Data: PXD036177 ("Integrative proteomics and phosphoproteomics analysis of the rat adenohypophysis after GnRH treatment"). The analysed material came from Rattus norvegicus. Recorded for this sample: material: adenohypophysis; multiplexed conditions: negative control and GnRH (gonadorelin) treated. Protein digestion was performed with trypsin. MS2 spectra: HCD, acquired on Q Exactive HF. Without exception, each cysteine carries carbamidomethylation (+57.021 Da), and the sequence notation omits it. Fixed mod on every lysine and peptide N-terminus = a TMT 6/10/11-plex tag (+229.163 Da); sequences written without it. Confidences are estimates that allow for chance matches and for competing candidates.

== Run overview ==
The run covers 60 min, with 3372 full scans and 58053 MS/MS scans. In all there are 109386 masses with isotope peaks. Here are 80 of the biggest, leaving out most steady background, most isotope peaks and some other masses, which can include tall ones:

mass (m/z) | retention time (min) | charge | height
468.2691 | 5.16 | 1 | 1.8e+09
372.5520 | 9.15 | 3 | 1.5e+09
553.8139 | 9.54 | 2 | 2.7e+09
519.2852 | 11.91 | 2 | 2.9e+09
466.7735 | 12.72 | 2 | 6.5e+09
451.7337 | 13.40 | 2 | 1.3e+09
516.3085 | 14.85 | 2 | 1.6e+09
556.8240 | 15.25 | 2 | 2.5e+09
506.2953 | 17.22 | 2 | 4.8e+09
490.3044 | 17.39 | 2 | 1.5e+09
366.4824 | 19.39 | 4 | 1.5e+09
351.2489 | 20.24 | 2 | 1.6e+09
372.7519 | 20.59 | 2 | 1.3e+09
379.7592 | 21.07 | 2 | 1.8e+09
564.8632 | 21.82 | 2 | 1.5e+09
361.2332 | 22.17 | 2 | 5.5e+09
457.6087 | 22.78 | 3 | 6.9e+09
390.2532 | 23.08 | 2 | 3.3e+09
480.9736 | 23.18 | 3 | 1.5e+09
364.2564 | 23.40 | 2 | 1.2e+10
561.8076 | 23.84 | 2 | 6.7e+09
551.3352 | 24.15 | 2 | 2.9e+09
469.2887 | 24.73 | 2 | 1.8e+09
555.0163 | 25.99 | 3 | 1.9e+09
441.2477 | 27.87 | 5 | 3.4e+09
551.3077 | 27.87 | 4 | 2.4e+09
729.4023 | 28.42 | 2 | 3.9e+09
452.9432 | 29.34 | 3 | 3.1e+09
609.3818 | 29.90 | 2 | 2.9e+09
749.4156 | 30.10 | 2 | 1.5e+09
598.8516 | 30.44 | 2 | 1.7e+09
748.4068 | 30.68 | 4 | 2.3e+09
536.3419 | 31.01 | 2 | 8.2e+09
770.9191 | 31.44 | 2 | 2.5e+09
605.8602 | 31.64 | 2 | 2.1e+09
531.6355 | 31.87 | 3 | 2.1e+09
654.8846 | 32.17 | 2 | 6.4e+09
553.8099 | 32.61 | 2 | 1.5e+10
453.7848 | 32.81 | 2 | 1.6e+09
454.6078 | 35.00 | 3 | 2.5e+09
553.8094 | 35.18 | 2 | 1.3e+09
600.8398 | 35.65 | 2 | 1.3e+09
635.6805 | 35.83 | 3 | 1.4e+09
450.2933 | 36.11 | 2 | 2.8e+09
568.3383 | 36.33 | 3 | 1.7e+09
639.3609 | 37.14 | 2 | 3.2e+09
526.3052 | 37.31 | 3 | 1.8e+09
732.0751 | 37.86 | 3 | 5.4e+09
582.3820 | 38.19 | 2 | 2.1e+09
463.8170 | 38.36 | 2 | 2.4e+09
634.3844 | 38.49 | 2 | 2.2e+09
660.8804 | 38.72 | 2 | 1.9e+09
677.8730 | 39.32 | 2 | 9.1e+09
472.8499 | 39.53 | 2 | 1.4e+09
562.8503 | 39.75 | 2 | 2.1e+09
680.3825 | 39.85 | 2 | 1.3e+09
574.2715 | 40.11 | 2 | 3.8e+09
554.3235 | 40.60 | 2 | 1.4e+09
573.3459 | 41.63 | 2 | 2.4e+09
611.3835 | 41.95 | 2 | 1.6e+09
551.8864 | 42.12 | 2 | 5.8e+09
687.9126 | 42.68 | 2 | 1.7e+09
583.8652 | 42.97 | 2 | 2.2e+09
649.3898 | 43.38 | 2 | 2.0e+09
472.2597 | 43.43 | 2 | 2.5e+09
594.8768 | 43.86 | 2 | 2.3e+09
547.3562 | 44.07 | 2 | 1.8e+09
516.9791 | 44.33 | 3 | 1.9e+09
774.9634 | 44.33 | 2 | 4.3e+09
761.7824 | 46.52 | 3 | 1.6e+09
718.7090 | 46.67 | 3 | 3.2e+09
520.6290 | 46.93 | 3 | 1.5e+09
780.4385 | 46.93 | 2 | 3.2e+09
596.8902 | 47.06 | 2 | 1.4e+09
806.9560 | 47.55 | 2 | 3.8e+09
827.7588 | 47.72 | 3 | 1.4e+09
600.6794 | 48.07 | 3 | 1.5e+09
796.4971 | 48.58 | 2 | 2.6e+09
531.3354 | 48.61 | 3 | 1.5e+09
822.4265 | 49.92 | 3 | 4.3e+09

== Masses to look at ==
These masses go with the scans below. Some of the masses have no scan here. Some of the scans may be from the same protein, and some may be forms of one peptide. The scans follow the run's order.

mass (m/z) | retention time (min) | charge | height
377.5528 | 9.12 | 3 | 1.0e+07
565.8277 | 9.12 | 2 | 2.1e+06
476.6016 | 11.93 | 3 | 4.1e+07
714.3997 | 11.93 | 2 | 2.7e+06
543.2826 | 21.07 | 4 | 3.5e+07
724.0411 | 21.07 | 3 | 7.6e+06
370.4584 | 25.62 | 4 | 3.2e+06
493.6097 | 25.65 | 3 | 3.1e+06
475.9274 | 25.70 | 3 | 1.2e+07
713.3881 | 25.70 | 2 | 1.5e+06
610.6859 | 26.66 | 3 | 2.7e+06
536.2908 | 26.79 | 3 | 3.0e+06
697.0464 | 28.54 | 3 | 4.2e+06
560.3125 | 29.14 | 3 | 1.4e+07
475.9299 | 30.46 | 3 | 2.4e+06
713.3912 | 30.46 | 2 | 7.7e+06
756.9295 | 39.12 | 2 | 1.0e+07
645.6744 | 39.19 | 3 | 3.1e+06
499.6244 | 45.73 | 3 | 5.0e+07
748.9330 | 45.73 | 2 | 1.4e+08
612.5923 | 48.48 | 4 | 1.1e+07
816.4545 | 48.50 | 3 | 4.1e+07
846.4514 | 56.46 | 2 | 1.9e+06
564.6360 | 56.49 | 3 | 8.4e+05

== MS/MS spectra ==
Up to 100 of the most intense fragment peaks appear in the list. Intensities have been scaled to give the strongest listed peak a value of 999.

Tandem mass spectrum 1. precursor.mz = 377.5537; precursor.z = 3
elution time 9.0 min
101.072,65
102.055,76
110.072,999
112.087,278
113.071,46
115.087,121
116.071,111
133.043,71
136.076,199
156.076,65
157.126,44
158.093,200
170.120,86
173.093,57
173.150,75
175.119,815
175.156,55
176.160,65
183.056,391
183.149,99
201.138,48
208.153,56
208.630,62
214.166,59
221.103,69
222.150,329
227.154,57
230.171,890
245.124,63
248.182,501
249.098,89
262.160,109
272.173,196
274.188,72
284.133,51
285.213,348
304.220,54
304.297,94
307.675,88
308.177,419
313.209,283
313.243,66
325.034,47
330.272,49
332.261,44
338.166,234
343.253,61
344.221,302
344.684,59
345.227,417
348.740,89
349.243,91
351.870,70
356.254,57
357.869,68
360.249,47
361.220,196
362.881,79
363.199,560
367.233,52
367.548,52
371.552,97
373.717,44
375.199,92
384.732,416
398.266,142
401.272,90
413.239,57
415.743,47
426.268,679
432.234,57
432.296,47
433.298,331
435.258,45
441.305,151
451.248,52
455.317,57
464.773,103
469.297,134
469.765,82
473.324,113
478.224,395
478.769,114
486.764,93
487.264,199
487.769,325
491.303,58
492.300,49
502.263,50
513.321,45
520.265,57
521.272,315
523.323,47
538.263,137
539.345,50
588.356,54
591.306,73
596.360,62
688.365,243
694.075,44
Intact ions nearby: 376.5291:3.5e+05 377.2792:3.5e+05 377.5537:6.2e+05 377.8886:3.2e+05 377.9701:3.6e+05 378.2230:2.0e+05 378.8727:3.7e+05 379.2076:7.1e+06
Annotated peaks:
175.12	y(1) +R
363.20	y(3) +TS
478.22	y(4) +D
591.31	y(5) +L
688.37	y(6) +P
344.68	y(6)^2
222.15	b(2)^2 +GR
384.73	b(5)^2 +PLD
435.26	b(6)^2 +T
478.77	b(7)^2 +S
158.09	y(1)-NH3
245.12	y(2)-NH3
426.27	b(2)-NH3
523.32	b(3)-NH3
262.16	b(3)-NH3^2
469.77	b(7)-H2O^2
371.55	prec-H2O^3
112.09	Imm-R-NH3
230.17	intact tag
Rank 1: GRPLDTSR - highly likely, 85%; else anything else - less likely, 15%
Source protein: 5-oxoprolinase (Oplah, P97608)

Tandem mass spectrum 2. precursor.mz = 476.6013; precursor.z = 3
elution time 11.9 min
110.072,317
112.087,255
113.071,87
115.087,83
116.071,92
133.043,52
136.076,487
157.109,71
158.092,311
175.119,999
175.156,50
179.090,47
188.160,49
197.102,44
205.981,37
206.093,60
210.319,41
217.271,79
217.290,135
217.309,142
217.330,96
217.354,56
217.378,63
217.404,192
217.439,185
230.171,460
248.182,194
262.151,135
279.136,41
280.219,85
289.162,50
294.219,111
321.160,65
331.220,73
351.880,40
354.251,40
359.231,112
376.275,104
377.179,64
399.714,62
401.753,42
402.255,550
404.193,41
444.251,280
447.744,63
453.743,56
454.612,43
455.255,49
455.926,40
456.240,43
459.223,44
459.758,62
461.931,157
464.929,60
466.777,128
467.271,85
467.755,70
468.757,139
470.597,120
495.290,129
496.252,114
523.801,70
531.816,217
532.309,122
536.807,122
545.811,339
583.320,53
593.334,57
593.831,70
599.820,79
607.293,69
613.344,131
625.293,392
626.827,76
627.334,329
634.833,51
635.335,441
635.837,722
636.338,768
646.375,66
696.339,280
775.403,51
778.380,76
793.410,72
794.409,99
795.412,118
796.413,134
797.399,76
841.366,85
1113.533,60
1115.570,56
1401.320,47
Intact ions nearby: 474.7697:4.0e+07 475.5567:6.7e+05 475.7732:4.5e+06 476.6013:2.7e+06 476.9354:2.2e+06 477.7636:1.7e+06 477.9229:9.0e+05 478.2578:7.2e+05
Annotated peaks:
175.12	y(1) +R
496.25	y(4) +GTY
625.29	y(5) +E
841.37	y(7) +TD
294.22	b(1)^2 +K
402.26	b(3)^2 +TD
466.78	b(4)^2 +E
495.29	b(5)^2 +G
545.81	b(6)^2 +T
627.33	b(7)^2 +Y
157.11	y(1)-H2O
158.09	y(1)-NH3
321.16	y(2)-NH3
607.29	y(5)-H2O
536.81	b(6)-H2O^2
470.60	prec-H2O^3
112.09	Imm-R-NH3
136.08	Imm-Y
230.17	intact tag
Rank 1: KTDEGTYR - almost certain, 99%
Source protein: Neural cell adhesion molecule 1 (Ncam1, A0A8I6ACD2)

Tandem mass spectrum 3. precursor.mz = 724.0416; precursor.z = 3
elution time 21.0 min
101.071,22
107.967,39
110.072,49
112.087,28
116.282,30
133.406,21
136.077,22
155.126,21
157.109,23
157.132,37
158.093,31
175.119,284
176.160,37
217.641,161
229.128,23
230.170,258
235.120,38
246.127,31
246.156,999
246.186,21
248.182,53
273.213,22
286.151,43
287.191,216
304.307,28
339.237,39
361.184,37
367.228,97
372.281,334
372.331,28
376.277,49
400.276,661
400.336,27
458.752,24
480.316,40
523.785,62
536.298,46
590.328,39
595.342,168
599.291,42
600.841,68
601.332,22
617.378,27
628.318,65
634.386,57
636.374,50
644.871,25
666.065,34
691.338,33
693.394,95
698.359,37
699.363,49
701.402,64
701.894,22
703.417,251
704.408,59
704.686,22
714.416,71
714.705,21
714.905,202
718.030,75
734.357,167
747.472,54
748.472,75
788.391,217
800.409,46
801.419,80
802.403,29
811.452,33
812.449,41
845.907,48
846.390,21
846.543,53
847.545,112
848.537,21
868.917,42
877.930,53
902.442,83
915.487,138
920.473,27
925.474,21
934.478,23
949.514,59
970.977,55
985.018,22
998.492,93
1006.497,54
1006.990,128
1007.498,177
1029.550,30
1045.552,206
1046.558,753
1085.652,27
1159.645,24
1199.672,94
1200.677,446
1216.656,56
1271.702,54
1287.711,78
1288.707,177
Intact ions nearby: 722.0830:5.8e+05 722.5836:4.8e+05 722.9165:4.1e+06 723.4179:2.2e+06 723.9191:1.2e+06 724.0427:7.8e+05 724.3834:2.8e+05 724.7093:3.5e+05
Annotated peaks:
175.12	y(1) +R
590.33	y(5)
703.42	y(6) +I
915.49	y(8) +PD
536.30	y(9)^2 +R
788.39	y(14)^2
845.91	y(15)^2 +D
902.44	y(16)^2 +L
367.23	b(1) +H
480.32	b(2) +L
595.34	b(3) +D
628.32	b(9)^2
734.36	b(11)^2 +PD
877.93	b(14)^2 +ISS
934.48	b(15)^2 +I
998.49	b(16)^2 +Q
157.11	y(1)-H2O
158.09	y(1)-NH3
286.15	y(2)-NH3
801.42	y(7)-NH3
868.92	b(14)-H2O^2
925.47	b(15)-H2O^2
339.24	a(1)
718.03	prec-H2O^3
101.07	Imm-Q
110.07	Imm-H
112.09	Imm-R-NH3
230.17	intact tag
Rank 1: HLDSSSNERPDISSIQR - almost certain, 99%
Source protein: Cytosolic purine 5'-nucleotidase (Nt5c2, D3ZMY7)
Probably mixed in: GIPHLVTHDAR (2+), giving y(2) 246.16, y(3) 361.18, b(2) 400.28, y(5) 599.29, b(4) 634.39, y(6) 698.36, b(5) 747.47, b(6) 846.54, y(9) 1045.55, b(9) 1199.67

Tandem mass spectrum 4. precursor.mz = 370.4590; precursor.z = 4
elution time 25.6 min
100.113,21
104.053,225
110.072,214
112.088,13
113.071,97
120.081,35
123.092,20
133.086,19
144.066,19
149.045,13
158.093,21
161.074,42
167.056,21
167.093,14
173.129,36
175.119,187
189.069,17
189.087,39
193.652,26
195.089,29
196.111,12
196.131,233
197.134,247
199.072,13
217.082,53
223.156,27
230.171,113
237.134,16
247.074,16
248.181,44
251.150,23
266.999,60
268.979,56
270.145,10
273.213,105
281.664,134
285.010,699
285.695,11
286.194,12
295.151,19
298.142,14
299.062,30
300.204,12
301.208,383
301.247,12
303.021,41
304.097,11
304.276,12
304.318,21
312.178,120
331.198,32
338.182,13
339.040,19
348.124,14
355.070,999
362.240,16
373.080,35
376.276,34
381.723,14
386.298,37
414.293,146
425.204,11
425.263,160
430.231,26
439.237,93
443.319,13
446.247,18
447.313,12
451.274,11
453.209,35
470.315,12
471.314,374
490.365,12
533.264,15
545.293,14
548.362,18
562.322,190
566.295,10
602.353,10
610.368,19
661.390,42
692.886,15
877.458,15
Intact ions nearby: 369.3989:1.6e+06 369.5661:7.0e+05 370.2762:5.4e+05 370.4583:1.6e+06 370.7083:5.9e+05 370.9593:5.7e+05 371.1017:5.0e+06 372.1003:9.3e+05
Annotated peaks:
175.12	y(1) +R
312.18	y(2) +H
425.26	y(3) +I
562.32	y(4) +H
281.66	y(4)^2
661.39	y(5) +V
331.20	y(5)^2
381.72	y(6)^2 +T
877.46	y(7) +D
439.24	y(7)^2
533.26	y(9)^2 +GM
301.21	b(1) +A
414.29	b(2) +L
471.31	b(3) +G
602.35	b(4) +M
158.09	y(1)-NH3
295.15	y(2)-NH3
545.29	y(4)-NH3
430.23	y(7)-H2O^2
273.21	a(1)
386.30	a(2)
443.32	a(3)
161.07	internal GM-CO
189.07	internal GM
189.09	internal DT-CO
199.07	internal DT-H2O
217.08	internal DT
223.16	internal HI-CO
237.13	internal VH
247.07	internal MD
251.15	internal HI
304.10	internal GMD
338.18	internal TVH
348.12	internal MDT
453.21	internal DTVH
104.05	Imm-M
110.07	Imm-H
112.09	Imm-R-NH3
230.17	intact tag
Rank 1: ALGMDTVHIHR - almost certain, 99%
Source protein: 5-oxoprolinase (Oplah, P97608)

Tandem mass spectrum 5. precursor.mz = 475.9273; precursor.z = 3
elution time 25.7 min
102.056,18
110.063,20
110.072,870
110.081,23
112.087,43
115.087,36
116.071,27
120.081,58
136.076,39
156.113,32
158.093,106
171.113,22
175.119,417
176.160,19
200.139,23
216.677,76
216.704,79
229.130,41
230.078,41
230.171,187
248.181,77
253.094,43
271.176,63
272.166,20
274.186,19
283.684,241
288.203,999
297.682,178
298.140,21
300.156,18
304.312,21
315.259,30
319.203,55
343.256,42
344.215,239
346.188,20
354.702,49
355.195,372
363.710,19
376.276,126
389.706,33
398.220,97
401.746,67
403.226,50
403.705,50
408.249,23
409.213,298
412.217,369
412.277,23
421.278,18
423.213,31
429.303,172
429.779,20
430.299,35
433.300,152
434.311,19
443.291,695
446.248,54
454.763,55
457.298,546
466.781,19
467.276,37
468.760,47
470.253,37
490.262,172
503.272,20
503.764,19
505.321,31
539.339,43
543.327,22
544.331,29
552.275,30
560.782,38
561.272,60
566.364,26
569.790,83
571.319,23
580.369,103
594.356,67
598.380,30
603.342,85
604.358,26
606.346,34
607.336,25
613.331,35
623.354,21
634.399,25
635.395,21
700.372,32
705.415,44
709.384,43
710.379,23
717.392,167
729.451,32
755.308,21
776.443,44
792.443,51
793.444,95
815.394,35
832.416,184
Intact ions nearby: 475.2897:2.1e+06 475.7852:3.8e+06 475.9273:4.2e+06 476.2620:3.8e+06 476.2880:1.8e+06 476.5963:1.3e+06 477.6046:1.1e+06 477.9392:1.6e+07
Annotated peaks:
175.12	y(1) +R
288.20	y(2) +L
403.23	y(3) +D
490.26	y(4) +S
603.34	y(5) +L
717.39	y(6) +N
832.42	y(7) +D
344.22	b(1) +N
457.30	b(2) +L
594.36	b(3) +H
297.68	b(3)^2
709.38	b(4) +D
355.20	b(4)^2
412.22	b(5)^2 +N
468.76	b(6)^2 +L
569.79	b(8)^2 +SD
158.09	y(1)-NH3
271.18	y(2)-NH3
815.39	y(7)-NH3
346.19	b(4)-H2O^2
403.71	b(5)-NH3^2
503.27	b(7)-H2O^2
503.76	b(7)-NH3^2
560.78	b(8)-H2O^2
561.27	b(8)-NH3^2
429.30	a(2)
566.36	a(3)
470.25	prec-NH3^3
230.08	internal DN
253.09	internal HD
110.07	Imm-H
112.09	Imm-R-NH3
230.17	intact tag
Rank 1: NLHDNLSDLR - almost certain, 99%
Source protein: 5-oxoprolinase (Oplah, P97608)

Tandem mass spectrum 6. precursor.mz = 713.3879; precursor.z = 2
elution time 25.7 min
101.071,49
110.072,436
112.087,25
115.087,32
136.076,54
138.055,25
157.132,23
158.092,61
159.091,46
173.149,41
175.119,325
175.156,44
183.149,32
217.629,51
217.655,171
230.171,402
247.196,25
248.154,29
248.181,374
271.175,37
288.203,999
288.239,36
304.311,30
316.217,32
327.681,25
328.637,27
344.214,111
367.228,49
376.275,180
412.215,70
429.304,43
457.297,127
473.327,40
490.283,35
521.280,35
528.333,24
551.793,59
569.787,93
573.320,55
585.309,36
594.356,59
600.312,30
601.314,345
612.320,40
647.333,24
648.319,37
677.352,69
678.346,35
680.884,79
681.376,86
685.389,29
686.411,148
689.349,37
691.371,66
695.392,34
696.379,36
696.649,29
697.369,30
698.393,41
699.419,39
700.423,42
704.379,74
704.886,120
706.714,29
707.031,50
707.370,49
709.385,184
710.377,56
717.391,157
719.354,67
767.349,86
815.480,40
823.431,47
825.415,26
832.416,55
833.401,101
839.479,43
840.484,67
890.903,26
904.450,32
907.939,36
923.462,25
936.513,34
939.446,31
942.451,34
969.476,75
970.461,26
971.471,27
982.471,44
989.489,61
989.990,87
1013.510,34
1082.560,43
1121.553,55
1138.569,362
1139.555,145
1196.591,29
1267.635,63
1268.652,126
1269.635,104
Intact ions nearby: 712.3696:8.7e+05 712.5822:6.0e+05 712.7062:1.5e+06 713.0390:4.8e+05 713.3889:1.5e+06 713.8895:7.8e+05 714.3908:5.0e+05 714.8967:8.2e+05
Same neutral mass as scan 5, in a different charge state and at about the same time. Shared peaks include that scan's b(3), b(4), b(5)^2, b(8)^2, y(1), y(2), y(6) and y(7).
Annotated peaks:
175.12	y(1) +R
288.20	y(2) +L
717.39	y(6)
832.42	y(7) +D
969.48	y(8) +H
1082.56	y(9) +L
344.21	b(1) +N
457.30	b(2) +L
594.36	b(3) +H
709.39	b(4) +D
823.43	b(5) +N
412.22	b(5)^2
936.51	b(6) +L
1138.57	b(8) +SD
569.79	b(8)^2
158.09	y(1)-NH3
271.18	y(2)-NH3
691.37	b(4)-H2O
1121.55	b(8)-NH3
316.22	a(1)
429.30	a(2)
704.38	prec-H2O^2
110.07	Imm-H
112.09	Imm-R-NH3
230.17	intact tag
704.89	prec-H2O^2 M+1
Rank 1: NLHDNLSDLR - almost certain, 99%
Source protein: 5-oxoprolinase (Oplah, P97608)

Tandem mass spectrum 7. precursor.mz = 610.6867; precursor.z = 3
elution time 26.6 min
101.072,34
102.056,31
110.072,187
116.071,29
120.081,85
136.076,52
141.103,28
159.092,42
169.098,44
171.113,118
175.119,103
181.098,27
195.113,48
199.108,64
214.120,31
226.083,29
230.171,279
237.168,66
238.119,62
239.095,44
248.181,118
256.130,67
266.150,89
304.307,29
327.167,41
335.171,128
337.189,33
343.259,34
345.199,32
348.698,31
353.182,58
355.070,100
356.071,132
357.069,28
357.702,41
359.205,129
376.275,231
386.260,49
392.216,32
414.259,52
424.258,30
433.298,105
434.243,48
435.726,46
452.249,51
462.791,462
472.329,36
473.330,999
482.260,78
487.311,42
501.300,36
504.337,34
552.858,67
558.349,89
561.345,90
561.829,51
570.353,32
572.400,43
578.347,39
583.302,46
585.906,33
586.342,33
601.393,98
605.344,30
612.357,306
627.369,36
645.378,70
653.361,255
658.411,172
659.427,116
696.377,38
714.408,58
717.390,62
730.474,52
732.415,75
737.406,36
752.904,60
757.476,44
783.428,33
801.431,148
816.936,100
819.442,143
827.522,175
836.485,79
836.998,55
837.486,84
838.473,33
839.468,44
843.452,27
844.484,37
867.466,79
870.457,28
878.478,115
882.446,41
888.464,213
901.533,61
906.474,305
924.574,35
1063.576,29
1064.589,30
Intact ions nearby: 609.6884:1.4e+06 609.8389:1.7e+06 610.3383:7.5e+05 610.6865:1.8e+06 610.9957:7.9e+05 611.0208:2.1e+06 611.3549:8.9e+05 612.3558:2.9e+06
Annotated peaks:
376.28	y(1) +K
473.33	y(2) +P
237.17	y(2)^2
572.40	y(3) +V
659.43	y(4) +S
730.47	y(5) +A
827.52	y(6) +P
414.26	y(6)^2
924.57	y(7) +P
462.79	y(7)^2
386.26	b(2) +GV
487.31	b(3) +T
558.35	b(4) +A
645.38	b(5) +S
732.42	b(6) +S
819.44	b(7) +S
906.47	b(8) +S
627.37	b(5)-H2O
714.41	b(6)-H2O
801.43	b(7)-H2O
888.46	b(8)-H2O
878.48	a(8)
238.12	internal PAS-H2O
256.13	internal PAS
266.15	internal PPA
353.18	internal SPPA
452.25	internal PPASV
230.17	intact tag
Rank 1: GVTASSSSPPASVPK - almost certain, 99%
Source protein: Neural cell adhesion molecule 1 (Ncam1, A0A8I6ACD2)

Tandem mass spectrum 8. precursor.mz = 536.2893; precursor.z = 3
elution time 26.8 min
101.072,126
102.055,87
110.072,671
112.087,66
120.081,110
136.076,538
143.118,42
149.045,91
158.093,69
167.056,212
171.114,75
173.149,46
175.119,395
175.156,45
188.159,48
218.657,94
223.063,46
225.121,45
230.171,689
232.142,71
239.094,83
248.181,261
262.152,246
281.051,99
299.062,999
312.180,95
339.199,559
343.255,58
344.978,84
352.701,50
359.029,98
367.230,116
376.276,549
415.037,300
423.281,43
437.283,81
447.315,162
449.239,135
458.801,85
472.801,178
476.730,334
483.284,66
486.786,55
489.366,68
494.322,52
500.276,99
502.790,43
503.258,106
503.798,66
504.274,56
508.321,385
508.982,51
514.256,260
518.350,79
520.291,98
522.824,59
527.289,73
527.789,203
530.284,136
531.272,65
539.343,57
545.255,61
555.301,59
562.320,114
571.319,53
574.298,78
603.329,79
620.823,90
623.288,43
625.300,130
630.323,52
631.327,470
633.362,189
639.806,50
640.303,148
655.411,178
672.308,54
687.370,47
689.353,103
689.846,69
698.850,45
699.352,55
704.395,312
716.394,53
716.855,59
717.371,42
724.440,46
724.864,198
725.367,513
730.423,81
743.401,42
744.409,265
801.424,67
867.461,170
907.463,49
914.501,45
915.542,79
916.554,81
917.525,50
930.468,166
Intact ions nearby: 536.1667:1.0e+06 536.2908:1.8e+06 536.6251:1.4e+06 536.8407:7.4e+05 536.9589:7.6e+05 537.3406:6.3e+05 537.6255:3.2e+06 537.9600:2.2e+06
Annotated peaks:
376.28	y(1) +K
447.32	y(2) +A
518.35	y(3) +A
655.41	y(4) +H
620.82	y(9)^2
367.23	b(1) +H
555.30	b(3) +MG
476.73	b(6)^2 +LFD(na)
545.26	b(7)^2 +H
527.29	a(3)
530.28	prec-H2O^3
110.07	Imm-H
120.08	Imm-F
230.17	intact tag
Rank 1: HMGLFDHAAK, carrying a sodium ion in place of a proton (+21.982 Da) at an undetermined site - about even, 45%; else anything else - about even, 55%
Source protein: Isocitrate dehydrogenase [NAD] subunit alpha, mitochondrial (Idh3a, Q99NA5), if the peptide is right

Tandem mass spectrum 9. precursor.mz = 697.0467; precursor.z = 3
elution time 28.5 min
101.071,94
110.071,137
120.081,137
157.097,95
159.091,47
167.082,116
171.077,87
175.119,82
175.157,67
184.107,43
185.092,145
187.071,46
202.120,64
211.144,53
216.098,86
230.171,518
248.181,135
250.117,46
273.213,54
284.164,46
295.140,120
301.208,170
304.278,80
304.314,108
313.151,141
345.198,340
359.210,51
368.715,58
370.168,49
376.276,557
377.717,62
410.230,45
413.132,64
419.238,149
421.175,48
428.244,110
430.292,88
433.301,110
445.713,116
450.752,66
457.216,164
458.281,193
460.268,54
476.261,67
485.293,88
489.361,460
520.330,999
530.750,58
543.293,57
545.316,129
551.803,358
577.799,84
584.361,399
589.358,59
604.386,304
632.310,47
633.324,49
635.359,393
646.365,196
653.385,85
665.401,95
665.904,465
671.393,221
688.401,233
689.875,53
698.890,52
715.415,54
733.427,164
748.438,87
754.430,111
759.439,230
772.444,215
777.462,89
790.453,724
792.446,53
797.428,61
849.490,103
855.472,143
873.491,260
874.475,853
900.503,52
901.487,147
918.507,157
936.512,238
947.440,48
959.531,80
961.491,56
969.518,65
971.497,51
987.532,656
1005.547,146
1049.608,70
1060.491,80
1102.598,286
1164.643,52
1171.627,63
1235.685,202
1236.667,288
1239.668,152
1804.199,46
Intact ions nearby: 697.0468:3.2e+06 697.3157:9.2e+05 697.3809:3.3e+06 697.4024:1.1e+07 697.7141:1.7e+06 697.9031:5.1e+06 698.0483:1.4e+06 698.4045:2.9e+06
Annotated peaks:
376.28	y(1) +K
489.36	y(2) +L
604.39	y(3) +D
733.43	y(4) +E
790.45	y(5) +G
918.51	y(6) +Q
1005.55	y(7) +S
1102.60	y(8) +P
551.80	y(8)^2
301.21	b(1) +A
485.29	b(3) +PS
584.36	b(4) +V
671.39	b(5) +S
772.44	b(6) +T
873.49	b(7) +T
987.53	b(8) +N
1171.63	b(10) +PS
715.42	y(4)-H2O
900.50	y(6)-H2O
901.49	y(6)-NH3
450.75	y(6)-H2O^2
543.29	y(8)-NH3^2
653.39	b(5)-H2O
754.43	b(6)-H2O
855.47	b(7)-H2O
969.52	b(8)-H2O
273.21	a(1)
959.53	a(8)
295.14	internal TNP-H2O
313.15	internal TNP
101.07	Imm-Q
230.17	intact tag
Rank 1: APSVSTTNPSQGEDLK - almost certain, 99%
Source protein: Neural cell adhesion molecule 1 (Ncam1, A0A8I6ACD2)

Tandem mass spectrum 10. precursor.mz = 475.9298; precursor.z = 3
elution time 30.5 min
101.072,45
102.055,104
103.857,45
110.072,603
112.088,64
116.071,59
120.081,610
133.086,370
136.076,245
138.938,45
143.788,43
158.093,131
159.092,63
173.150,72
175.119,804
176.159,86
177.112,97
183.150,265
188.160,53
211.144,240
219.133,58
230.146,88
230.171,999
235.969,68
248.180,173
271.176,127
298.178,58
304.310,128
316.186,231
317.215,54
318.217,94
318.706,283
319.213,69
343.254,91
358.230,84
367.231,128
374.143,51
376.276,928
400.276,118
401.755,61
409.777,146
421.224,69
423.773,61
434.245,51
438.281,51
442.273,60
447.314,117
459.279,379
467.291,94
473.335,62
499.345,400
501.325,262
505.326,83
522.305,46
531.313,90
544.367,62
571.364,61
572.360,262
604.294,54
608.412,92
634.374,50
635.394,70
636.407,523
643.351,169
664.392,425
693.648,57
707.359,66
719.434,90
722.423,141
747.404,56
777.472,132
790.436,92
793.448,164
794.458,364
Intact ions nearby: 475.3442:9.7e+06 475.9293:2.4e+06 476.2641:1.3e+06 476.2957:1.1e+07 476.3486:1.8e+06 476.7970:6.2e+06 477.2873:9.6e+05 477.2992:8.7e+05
Annotated peaks:
175.12	y(1) +R
421.22	y(3) +VM(ox)
707.36	y(6) +ASQ
358.23	b(1) +Q
459.28	b(2) +T
572.36	b(3) +L
719.43	b(4) +F
158.09	y(1)-NH3
643.35	y(6)-CH4SO
544.37	a(3)
101.07	Imm-Q
112.09	Imm-R-NH3
120.08	Imm-F
230.17	intact tag
Rank 1: QTLFASQVM(ox)R - highly likely, 95%
Source protein: Cytosolic purine 5'-nucleotidase (Nt5c2, D3ZMY7)

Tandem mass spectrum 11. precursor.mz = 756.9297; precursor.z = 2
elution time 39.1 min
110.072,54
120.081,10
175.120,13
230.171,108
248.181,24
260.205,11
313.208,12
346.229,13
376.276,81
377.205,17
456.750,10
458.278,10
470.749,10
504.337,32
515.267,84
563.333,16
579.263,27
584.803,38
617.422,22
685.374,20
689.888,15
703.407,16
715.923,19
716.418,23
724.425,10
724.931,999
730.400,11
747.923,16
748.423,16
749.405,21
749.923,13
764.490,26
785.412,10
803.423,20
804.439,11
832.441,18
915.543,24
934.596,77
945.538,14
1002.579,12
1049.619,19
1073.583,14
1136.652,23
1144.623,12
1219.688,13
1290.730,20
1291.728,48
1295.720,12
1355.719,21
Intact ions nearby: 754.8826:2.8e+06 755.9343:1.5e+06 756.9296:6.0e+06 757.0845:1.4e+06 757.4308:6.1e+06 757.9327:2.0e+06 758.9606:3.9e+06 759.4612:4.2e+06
Annotated peaks:
376.28	y(1) +K
504.34	y(2) +Q
617.42	y(3) +L
764.49	y(4) +F
934.60	y(6) +GL
1049.62	y(7) +D
1136.65	y(8) +S
377.21	b(1) +M(ox)
579.26	b(3) +SD
515.27	b(3)-CH4SO
685.37	b(5)-CH4SO
832.44	b(6)-CH4SO
1073.58	b(8)-CH4SO
724.93	prec-CH4SO^2
747.92	prec-H2O^2
748.42	prec-NH3^2
120.08	Imm-F
230.17	intact tag
Rank 1: M(ox)SDGLFLQK - almost certain, 99%
Source protein: Isocitrate dehydrogenase [NAD] subunit alpha, mitochondrial (Idh3a, Q99NA5)

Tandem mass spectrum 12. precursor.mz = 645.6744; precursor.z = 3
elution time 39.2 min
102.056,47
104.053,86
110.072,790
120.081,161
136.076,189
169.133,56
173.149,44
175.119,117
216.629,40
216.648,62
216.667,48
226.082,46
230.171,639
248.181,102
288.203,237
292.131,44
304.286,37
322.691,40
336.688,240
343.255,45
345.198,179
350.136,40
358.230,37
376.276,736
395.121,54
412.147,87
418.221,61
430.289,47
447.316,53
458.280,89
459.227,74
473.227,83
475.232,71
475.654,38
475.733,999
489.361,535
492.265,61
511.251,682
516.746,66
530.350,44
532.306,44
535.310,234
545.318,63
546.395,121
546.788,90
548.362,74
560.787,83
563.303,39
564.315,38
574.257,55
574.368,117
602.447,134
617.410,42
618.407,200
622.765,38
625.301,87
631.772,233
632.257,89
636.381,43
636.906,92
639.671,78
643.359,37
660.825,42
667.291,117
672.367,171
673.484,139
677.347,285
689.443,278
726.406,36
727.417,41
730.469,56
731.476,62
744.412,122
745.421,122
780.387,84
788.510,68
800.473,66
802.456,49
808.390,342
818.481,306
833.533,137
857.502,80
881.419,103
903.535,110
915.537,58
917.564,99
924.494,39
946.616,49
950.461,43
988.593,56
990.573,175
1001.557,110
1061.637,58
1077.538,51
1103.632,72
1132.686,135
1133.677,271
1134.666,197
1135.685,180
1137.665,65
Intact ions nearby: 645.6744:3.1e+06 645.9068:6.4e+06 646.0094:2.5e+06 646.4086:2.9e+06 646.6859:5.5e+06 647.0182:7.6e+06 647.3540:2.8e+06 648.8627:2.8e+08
Annotated peaks:
376.28	y(1) +K
489.36	y(2) +L
602.45	y(3) +L
673.48	y(4) +A
788.51	y(5) +D
903.54	y(6) +D
990.57	y(7) +S
564.32	y(8)^2 +H
492.27	b(2) +FD
563.30	b(3) +A
677.35	b(4) +N
808.39	b(5) +M
473.23	b(6)^2 +H
516.75	b(7)^2 +S
574.26	b(8)^2 +D
631.77	b(9)^2 +D
667.29	b(10)^2 +A
622.77	b(9)-H2O^2
535.31	a(3)
639.67	prec-H2O^3
104.05	Imm-M
110.07	Imm-H
120.08	Imm-F
230.17	intact tag
Rank 1: FDANMHSDDALLK - more likely than not, 75%; else anything else - less likely, 25%

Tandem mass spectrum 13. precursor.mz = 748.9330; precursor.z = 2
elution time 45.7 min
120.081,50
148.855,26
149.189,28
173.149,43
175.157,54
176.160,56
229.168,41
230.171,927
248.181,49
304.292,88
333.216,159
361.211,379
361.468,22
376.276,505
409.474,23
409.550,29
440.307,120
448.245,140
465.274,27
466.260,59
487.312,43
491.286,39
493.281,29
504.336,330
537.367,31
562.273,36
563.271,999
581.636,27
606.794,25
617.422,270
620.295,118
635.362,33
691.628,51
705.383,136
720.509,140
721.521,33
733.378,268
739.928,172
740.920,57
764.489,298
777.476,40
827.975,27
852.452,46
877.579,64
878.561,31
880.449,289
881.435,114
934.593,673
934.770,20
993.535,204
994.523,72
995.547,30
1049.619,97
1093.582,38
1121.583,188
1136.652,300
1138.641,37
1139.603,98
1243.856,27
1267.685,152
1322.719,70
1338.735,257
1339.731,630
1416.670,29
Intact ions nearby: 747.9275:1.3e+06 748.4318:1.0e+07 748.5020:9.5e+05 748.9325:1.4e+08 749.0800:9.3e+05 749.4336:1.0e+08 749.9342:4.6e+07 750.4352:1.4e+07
Compared with scan 11, the neutral mass is about 15.99 Da lighter. The peaks in common include that scan's y(1), y(2), y(3), y(4), y(6), y(7) and y(8). Moved by the same mass: that scan's b(1) to 361.21, b(3) to 563.27.
Annotated peaks:
376.28	y(1) +K
504.34	y(2) +Q
617.42	y(3) +L
764.49	y(4) +F
877.58	y(5) +L
934.59	y(6) +G
1049.62	y(7) +D
1136.65	y(8) +S
361.21	b(1) +M
448.25	b(2) +S
563.27	b(3) +D
620.30	b(4) +G
733.38	b(5) +L
880.45	b(6) +F
993.54	b(7) +L
1121.58	b(8) +Q
487.31	y(2)-NH3
333.22	a(1)
705.38	a(5)
852.45	a(6)
739.93	prec-H2O^2
120.08	Imm-F
230.17	intact tag
Rank 1: MSDGLFLQK - almost certain, 99%
Source protein: Isocitrate dehydrogenase [NAD] subunit alpha, mitochondrial (Idh3a, Q99NA5)

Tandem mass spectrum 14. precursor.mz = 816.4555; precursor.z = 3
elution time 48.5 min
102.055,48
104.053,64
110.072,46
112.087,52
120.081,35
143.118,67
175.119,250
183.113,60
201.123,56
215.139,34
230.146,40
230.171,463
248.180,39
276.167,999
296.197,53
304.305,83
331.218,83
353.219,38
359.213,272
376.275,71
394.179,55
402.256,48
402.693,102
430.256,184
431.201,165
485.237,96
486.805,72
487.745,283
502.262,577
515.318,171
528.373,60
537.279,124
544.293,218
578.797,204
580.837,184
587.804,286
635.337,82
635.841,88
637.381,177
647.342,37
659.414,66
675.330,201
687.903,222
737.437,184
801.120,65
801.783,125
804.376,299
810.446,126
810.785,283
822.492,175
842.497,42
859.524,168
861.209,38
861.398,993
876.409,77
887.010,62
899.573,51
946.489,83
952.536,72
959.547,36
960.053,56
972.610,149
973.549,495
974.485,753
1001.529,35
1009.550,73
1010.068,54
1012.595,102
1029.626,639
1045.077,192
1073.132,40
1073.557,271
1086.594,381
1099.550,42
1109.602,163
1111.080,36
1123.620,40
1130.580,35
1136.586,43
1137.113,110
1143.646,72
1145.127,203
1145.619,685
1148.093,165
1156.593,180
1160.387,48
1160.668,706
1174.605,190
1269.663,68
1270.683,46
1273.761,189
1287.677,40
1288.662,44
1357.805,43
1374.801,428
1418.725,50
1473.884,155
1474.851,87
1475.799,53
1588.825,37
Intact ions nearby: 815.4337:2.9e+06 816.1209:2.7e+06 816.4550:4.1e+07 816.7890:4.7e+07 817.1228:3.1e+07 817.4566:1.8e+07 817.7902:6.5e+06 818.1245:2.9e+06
Annotated peaks:
175.12	y(1) +R
276.17	y(2) +T
502.26	y(4) +PE
859.52	y(5) +K
972.61	y(6) +L
486.81	y(6)^2
1029.63	y(7) +G
515.32	y(7)^2
1160.67	y(8) +M
580.84	y(8)^2
1273.76	y(9) +I
637.38	y(9)^2
1374.80	y(10) +T
687.90	y(10)^2
1473.88	y(11) +V
737.44	y(11)^2
822.49	y(13)^2 +GI
887.01	y(14)^2 +E
952.54	y(15)^2 +M
1009.55	y(16)^2 +N
1045.08	y(17)^2 +A
359.21	b(1) +E
430.26	b(2) +A
544.29	b(3) +N
675.33	b(4) +M
804.38	b(5) +E
861.40	b(6) +G
974.49	b(7) +I
1073.56	b(8) +V
1174.61	b(9) +T
1287.68	b(10) +I
1418.73	b(11) +M
1588.83	b(13) +GL
973.55	b(14)^2 +K
1086.59	b(16)^2 +PE
1137.11	b(17)^2 +T
485.24	y(4)-NH3
842.50	y(5)-NH3
1012.60	y(7)-NH3
1143.65	y(8)-NH3
1156.59	b(9)-H2O
1269.66	b(10)-H2O
331.22	a(1)
402.26	a(2)
647.34	a(4)
946.49	a(7)
810.45	prec-H2O^3
810.79	prec-NH3^3
183.11	internal VT-H2O
201.12	internal VT
215.14	internal TI
528.37	internal GLK
659.41	internal MGLK
102.06	Imm-E
104.05	Imm-M
112.09	Imm-R-NH3
230.17	intact tag
Rank 1: EANMEGIVTIMGLKPETR - almost certain, 99%
Source protein: Neural cell adhesion molecule 1 (Ncam1, A0A8I6ACD2)

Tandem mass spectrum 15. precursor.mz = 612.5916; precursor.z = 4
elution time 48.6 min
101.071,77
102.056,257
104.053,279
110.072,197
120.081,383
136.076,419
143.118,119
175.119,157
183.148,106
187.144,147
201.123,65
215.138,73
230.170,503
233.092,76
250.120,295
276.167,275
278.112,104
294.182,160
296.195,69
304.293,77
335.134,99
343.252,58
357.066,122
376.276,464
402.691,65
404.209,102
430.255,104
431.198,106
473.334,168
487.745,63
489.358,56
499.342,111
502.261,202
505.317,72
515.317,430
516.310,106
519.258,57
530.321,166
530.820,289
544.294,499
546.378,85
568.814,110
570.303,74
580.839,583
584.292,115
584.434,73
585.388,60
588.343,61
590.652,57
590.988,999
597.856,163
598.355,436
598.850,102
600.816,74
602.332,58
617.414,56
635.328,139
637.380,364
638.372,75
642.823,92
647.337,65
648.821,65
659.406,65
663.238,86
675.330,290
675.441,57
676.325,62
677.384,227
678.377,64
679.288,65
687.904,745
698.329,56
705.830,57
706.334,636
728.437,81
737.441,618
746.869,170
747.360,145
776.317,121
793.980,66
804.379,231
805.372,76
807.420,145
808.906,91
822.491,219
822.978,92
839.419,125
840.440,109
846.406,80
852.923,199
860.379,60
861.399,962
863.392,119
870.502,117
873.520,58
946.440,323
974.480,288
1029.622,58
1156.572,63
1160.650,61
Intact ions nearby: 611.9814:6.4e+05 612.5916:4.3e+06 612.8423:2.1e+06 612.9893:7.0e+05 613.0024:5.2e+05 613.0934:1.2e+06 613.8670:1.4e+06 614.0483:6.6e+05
The same neutral mass as scan 14, at another charge and at about the same time. Shared peaks include scan 14's y(4), y(7), y(7)^2, y(8)^2, y(9)^2, y(10)^2, y(11)^2 and y(13)^2.
Annotated peaks:
175.12	y(1) +R
276.17	y(2) +T
502.26	y(4) +PE
1029.62	y(7) +GLK
515.32	y(7)^2
580.84	y(8)^2 +M
637.38	y(9)^2 +I
687.90	y(10)^2 +T
737.44	y(11)^2 +V
793.98	y(12)^2 +I
822.49	y(13)^2 +G
430.26	b(2) +EA
544.29	b(3) +N
675.33	b(4) +M
804.38	b(5) +E
861.40	b(6) +G
974.48	b(7) +I
728.44	y(11)-H2O^2
647.34	a(4)
431.20	internal MEGI
102.06	Imm-E
104.05	Imm-M
230.17	intact tag
Rank 1: EANMEGIVTIMGLKPETR - almost certain, 99%
Source protein: Neural cell adhesion molecule 1 (Ncam1, A0A8I6ACD2)

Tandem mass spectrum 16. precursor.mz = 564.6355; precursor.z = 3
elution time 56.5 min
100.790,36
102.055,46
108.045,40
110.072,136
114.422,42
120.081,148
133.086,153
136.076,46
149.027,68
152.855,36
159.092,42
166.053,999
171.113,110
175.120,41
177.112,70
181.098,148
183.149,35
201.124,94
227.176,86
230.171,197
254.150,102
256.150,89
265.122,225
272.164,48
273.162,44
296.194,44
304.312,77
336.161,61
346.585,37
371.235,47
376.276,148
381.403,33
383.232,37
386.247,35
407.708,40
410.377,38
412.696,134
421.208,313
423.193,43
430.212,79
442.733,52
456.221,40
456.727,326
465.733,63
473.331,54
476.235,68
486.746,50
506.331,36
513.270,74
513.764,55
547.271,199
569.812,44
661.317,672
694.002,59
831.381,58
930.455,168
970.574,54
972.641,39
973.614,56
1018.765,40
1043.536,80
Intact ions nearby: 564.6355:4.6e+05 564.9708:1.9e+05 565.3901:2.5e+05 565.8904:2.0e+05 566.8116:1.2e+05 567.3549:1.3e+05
Annotated peaks:
166.05	y(1) +M(ox)
265.12	y(2) +V
336.16	y(3) +A
423.19	y(4) +S
476.24	b(2) +DM
547.27	b(3) +A
661.32	b(4) +N
930.46	b(7) +PTA
1043.54	b(8) +L
102.06	y(1)-CH4SO
201.12	y(2)-CH4SO
230.17	intact tag
Rank 1: DMANPTALLLSAVM(ox) - almost certain, 99%
Source protein: Isocitrate dehydrogenase [NAD] subunit alpha, mitochondrial (Idh3a, Q99NA5)

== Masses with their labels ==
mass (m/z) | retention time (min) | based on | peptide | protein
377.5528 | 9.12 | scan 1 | GRPLDTSR | Oplah
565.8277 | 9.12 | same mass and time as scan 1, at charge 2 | GRPLDTSR | Oplah
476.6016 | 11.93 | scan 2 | KTDEGTYR | Ncam1
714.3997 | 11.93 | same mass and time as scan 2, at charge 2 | KTDEGTYR | Ncam1
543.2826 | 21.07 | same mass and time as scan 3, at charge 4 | HLDSSSNERPDISSIQR | Nt5c2
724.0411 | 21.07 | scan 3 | HLDSSSNERPDISSIQR | Nt5c2
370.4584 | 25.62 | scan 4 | ALGMDTVHIHR | Oplah
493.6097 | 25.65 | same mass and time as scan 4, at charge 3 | ALGMDTVHIHR | Oplah
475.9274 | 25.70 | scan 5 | NLHDNLSDLR | Oplah
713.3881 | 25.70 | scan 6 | NLHDNLSDLR | Oplah
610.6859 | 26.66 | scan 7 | GVTASSSSPPASVPK | Ncam1
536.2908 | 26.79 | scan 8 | HMGLFDHAAK, carrying a sodium ion in place of a proton (+21.982 Da) at an undetermined site (only a guess) | Idh3a, if the peptide is right
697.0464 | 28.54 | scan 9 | APSVSTTNPSQGEDLK | Ncam1
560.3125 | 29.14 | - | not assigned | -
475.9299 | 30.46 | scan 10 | QTLFASQVM(ox)R | Nt5c2
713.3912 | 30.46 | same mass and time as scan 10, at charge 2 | QTLFASQVM(ox)R | Nt5c2
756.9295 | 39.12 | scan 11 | M(ox)SDGLFLQK | Idh3a
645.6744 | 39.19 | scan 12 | FDANMHSDDALLK (uncertain) | -
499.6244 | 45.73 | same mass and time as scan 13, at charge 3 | MSDGLFLQK | Idh3a
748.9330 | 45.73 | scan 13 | MSDGLFLQK | Idh3a
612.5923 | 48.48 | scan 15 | EANMEGIVTIMGLKPETR | Ncam1
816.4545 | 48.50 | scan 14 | EANMEGIVTIMGLKPETR | Ncam1
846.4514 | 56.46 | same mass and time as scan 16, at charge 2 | DMANPTALLLSAVM(ox) | Idh3a
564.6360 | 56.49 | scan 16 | DMANPTALLLSAVM(ox) | Idh3a

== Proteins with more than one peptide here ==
- Scans 1, 4, 5 and 6: 3 peptides of 5-oxoprolinase (Oplah, P97608). These scans cover residues 66-73, 502-512 and 915-924 of its 1288 residues.
- Scans 2, 7, 9, 14 and 15: 4 peptides of Neural cell adhesion molecule 1 (Ncam1, A0A8I6ACD2). These scans cover residues 181-188, 555-572, 880-894 and 1011-1026 of its 1119 residues.
- Scans 3 and 10: 2 peptides of Cytosolic purine 5'-nucleotidase (Nt5c2, D3ZMY7). These scans cover residues 405-421 and 447-456 of its 560 residues.
- Scans 11, 13 and 16: 2 peptides of Isocitrate dehydrogenase [NAD] subunit alpha, mitochondrial (Idh3a, Q99NA5). These scans cover residues 206-214 and 300-313 of its 366 residues. Scan 8 may belong here too.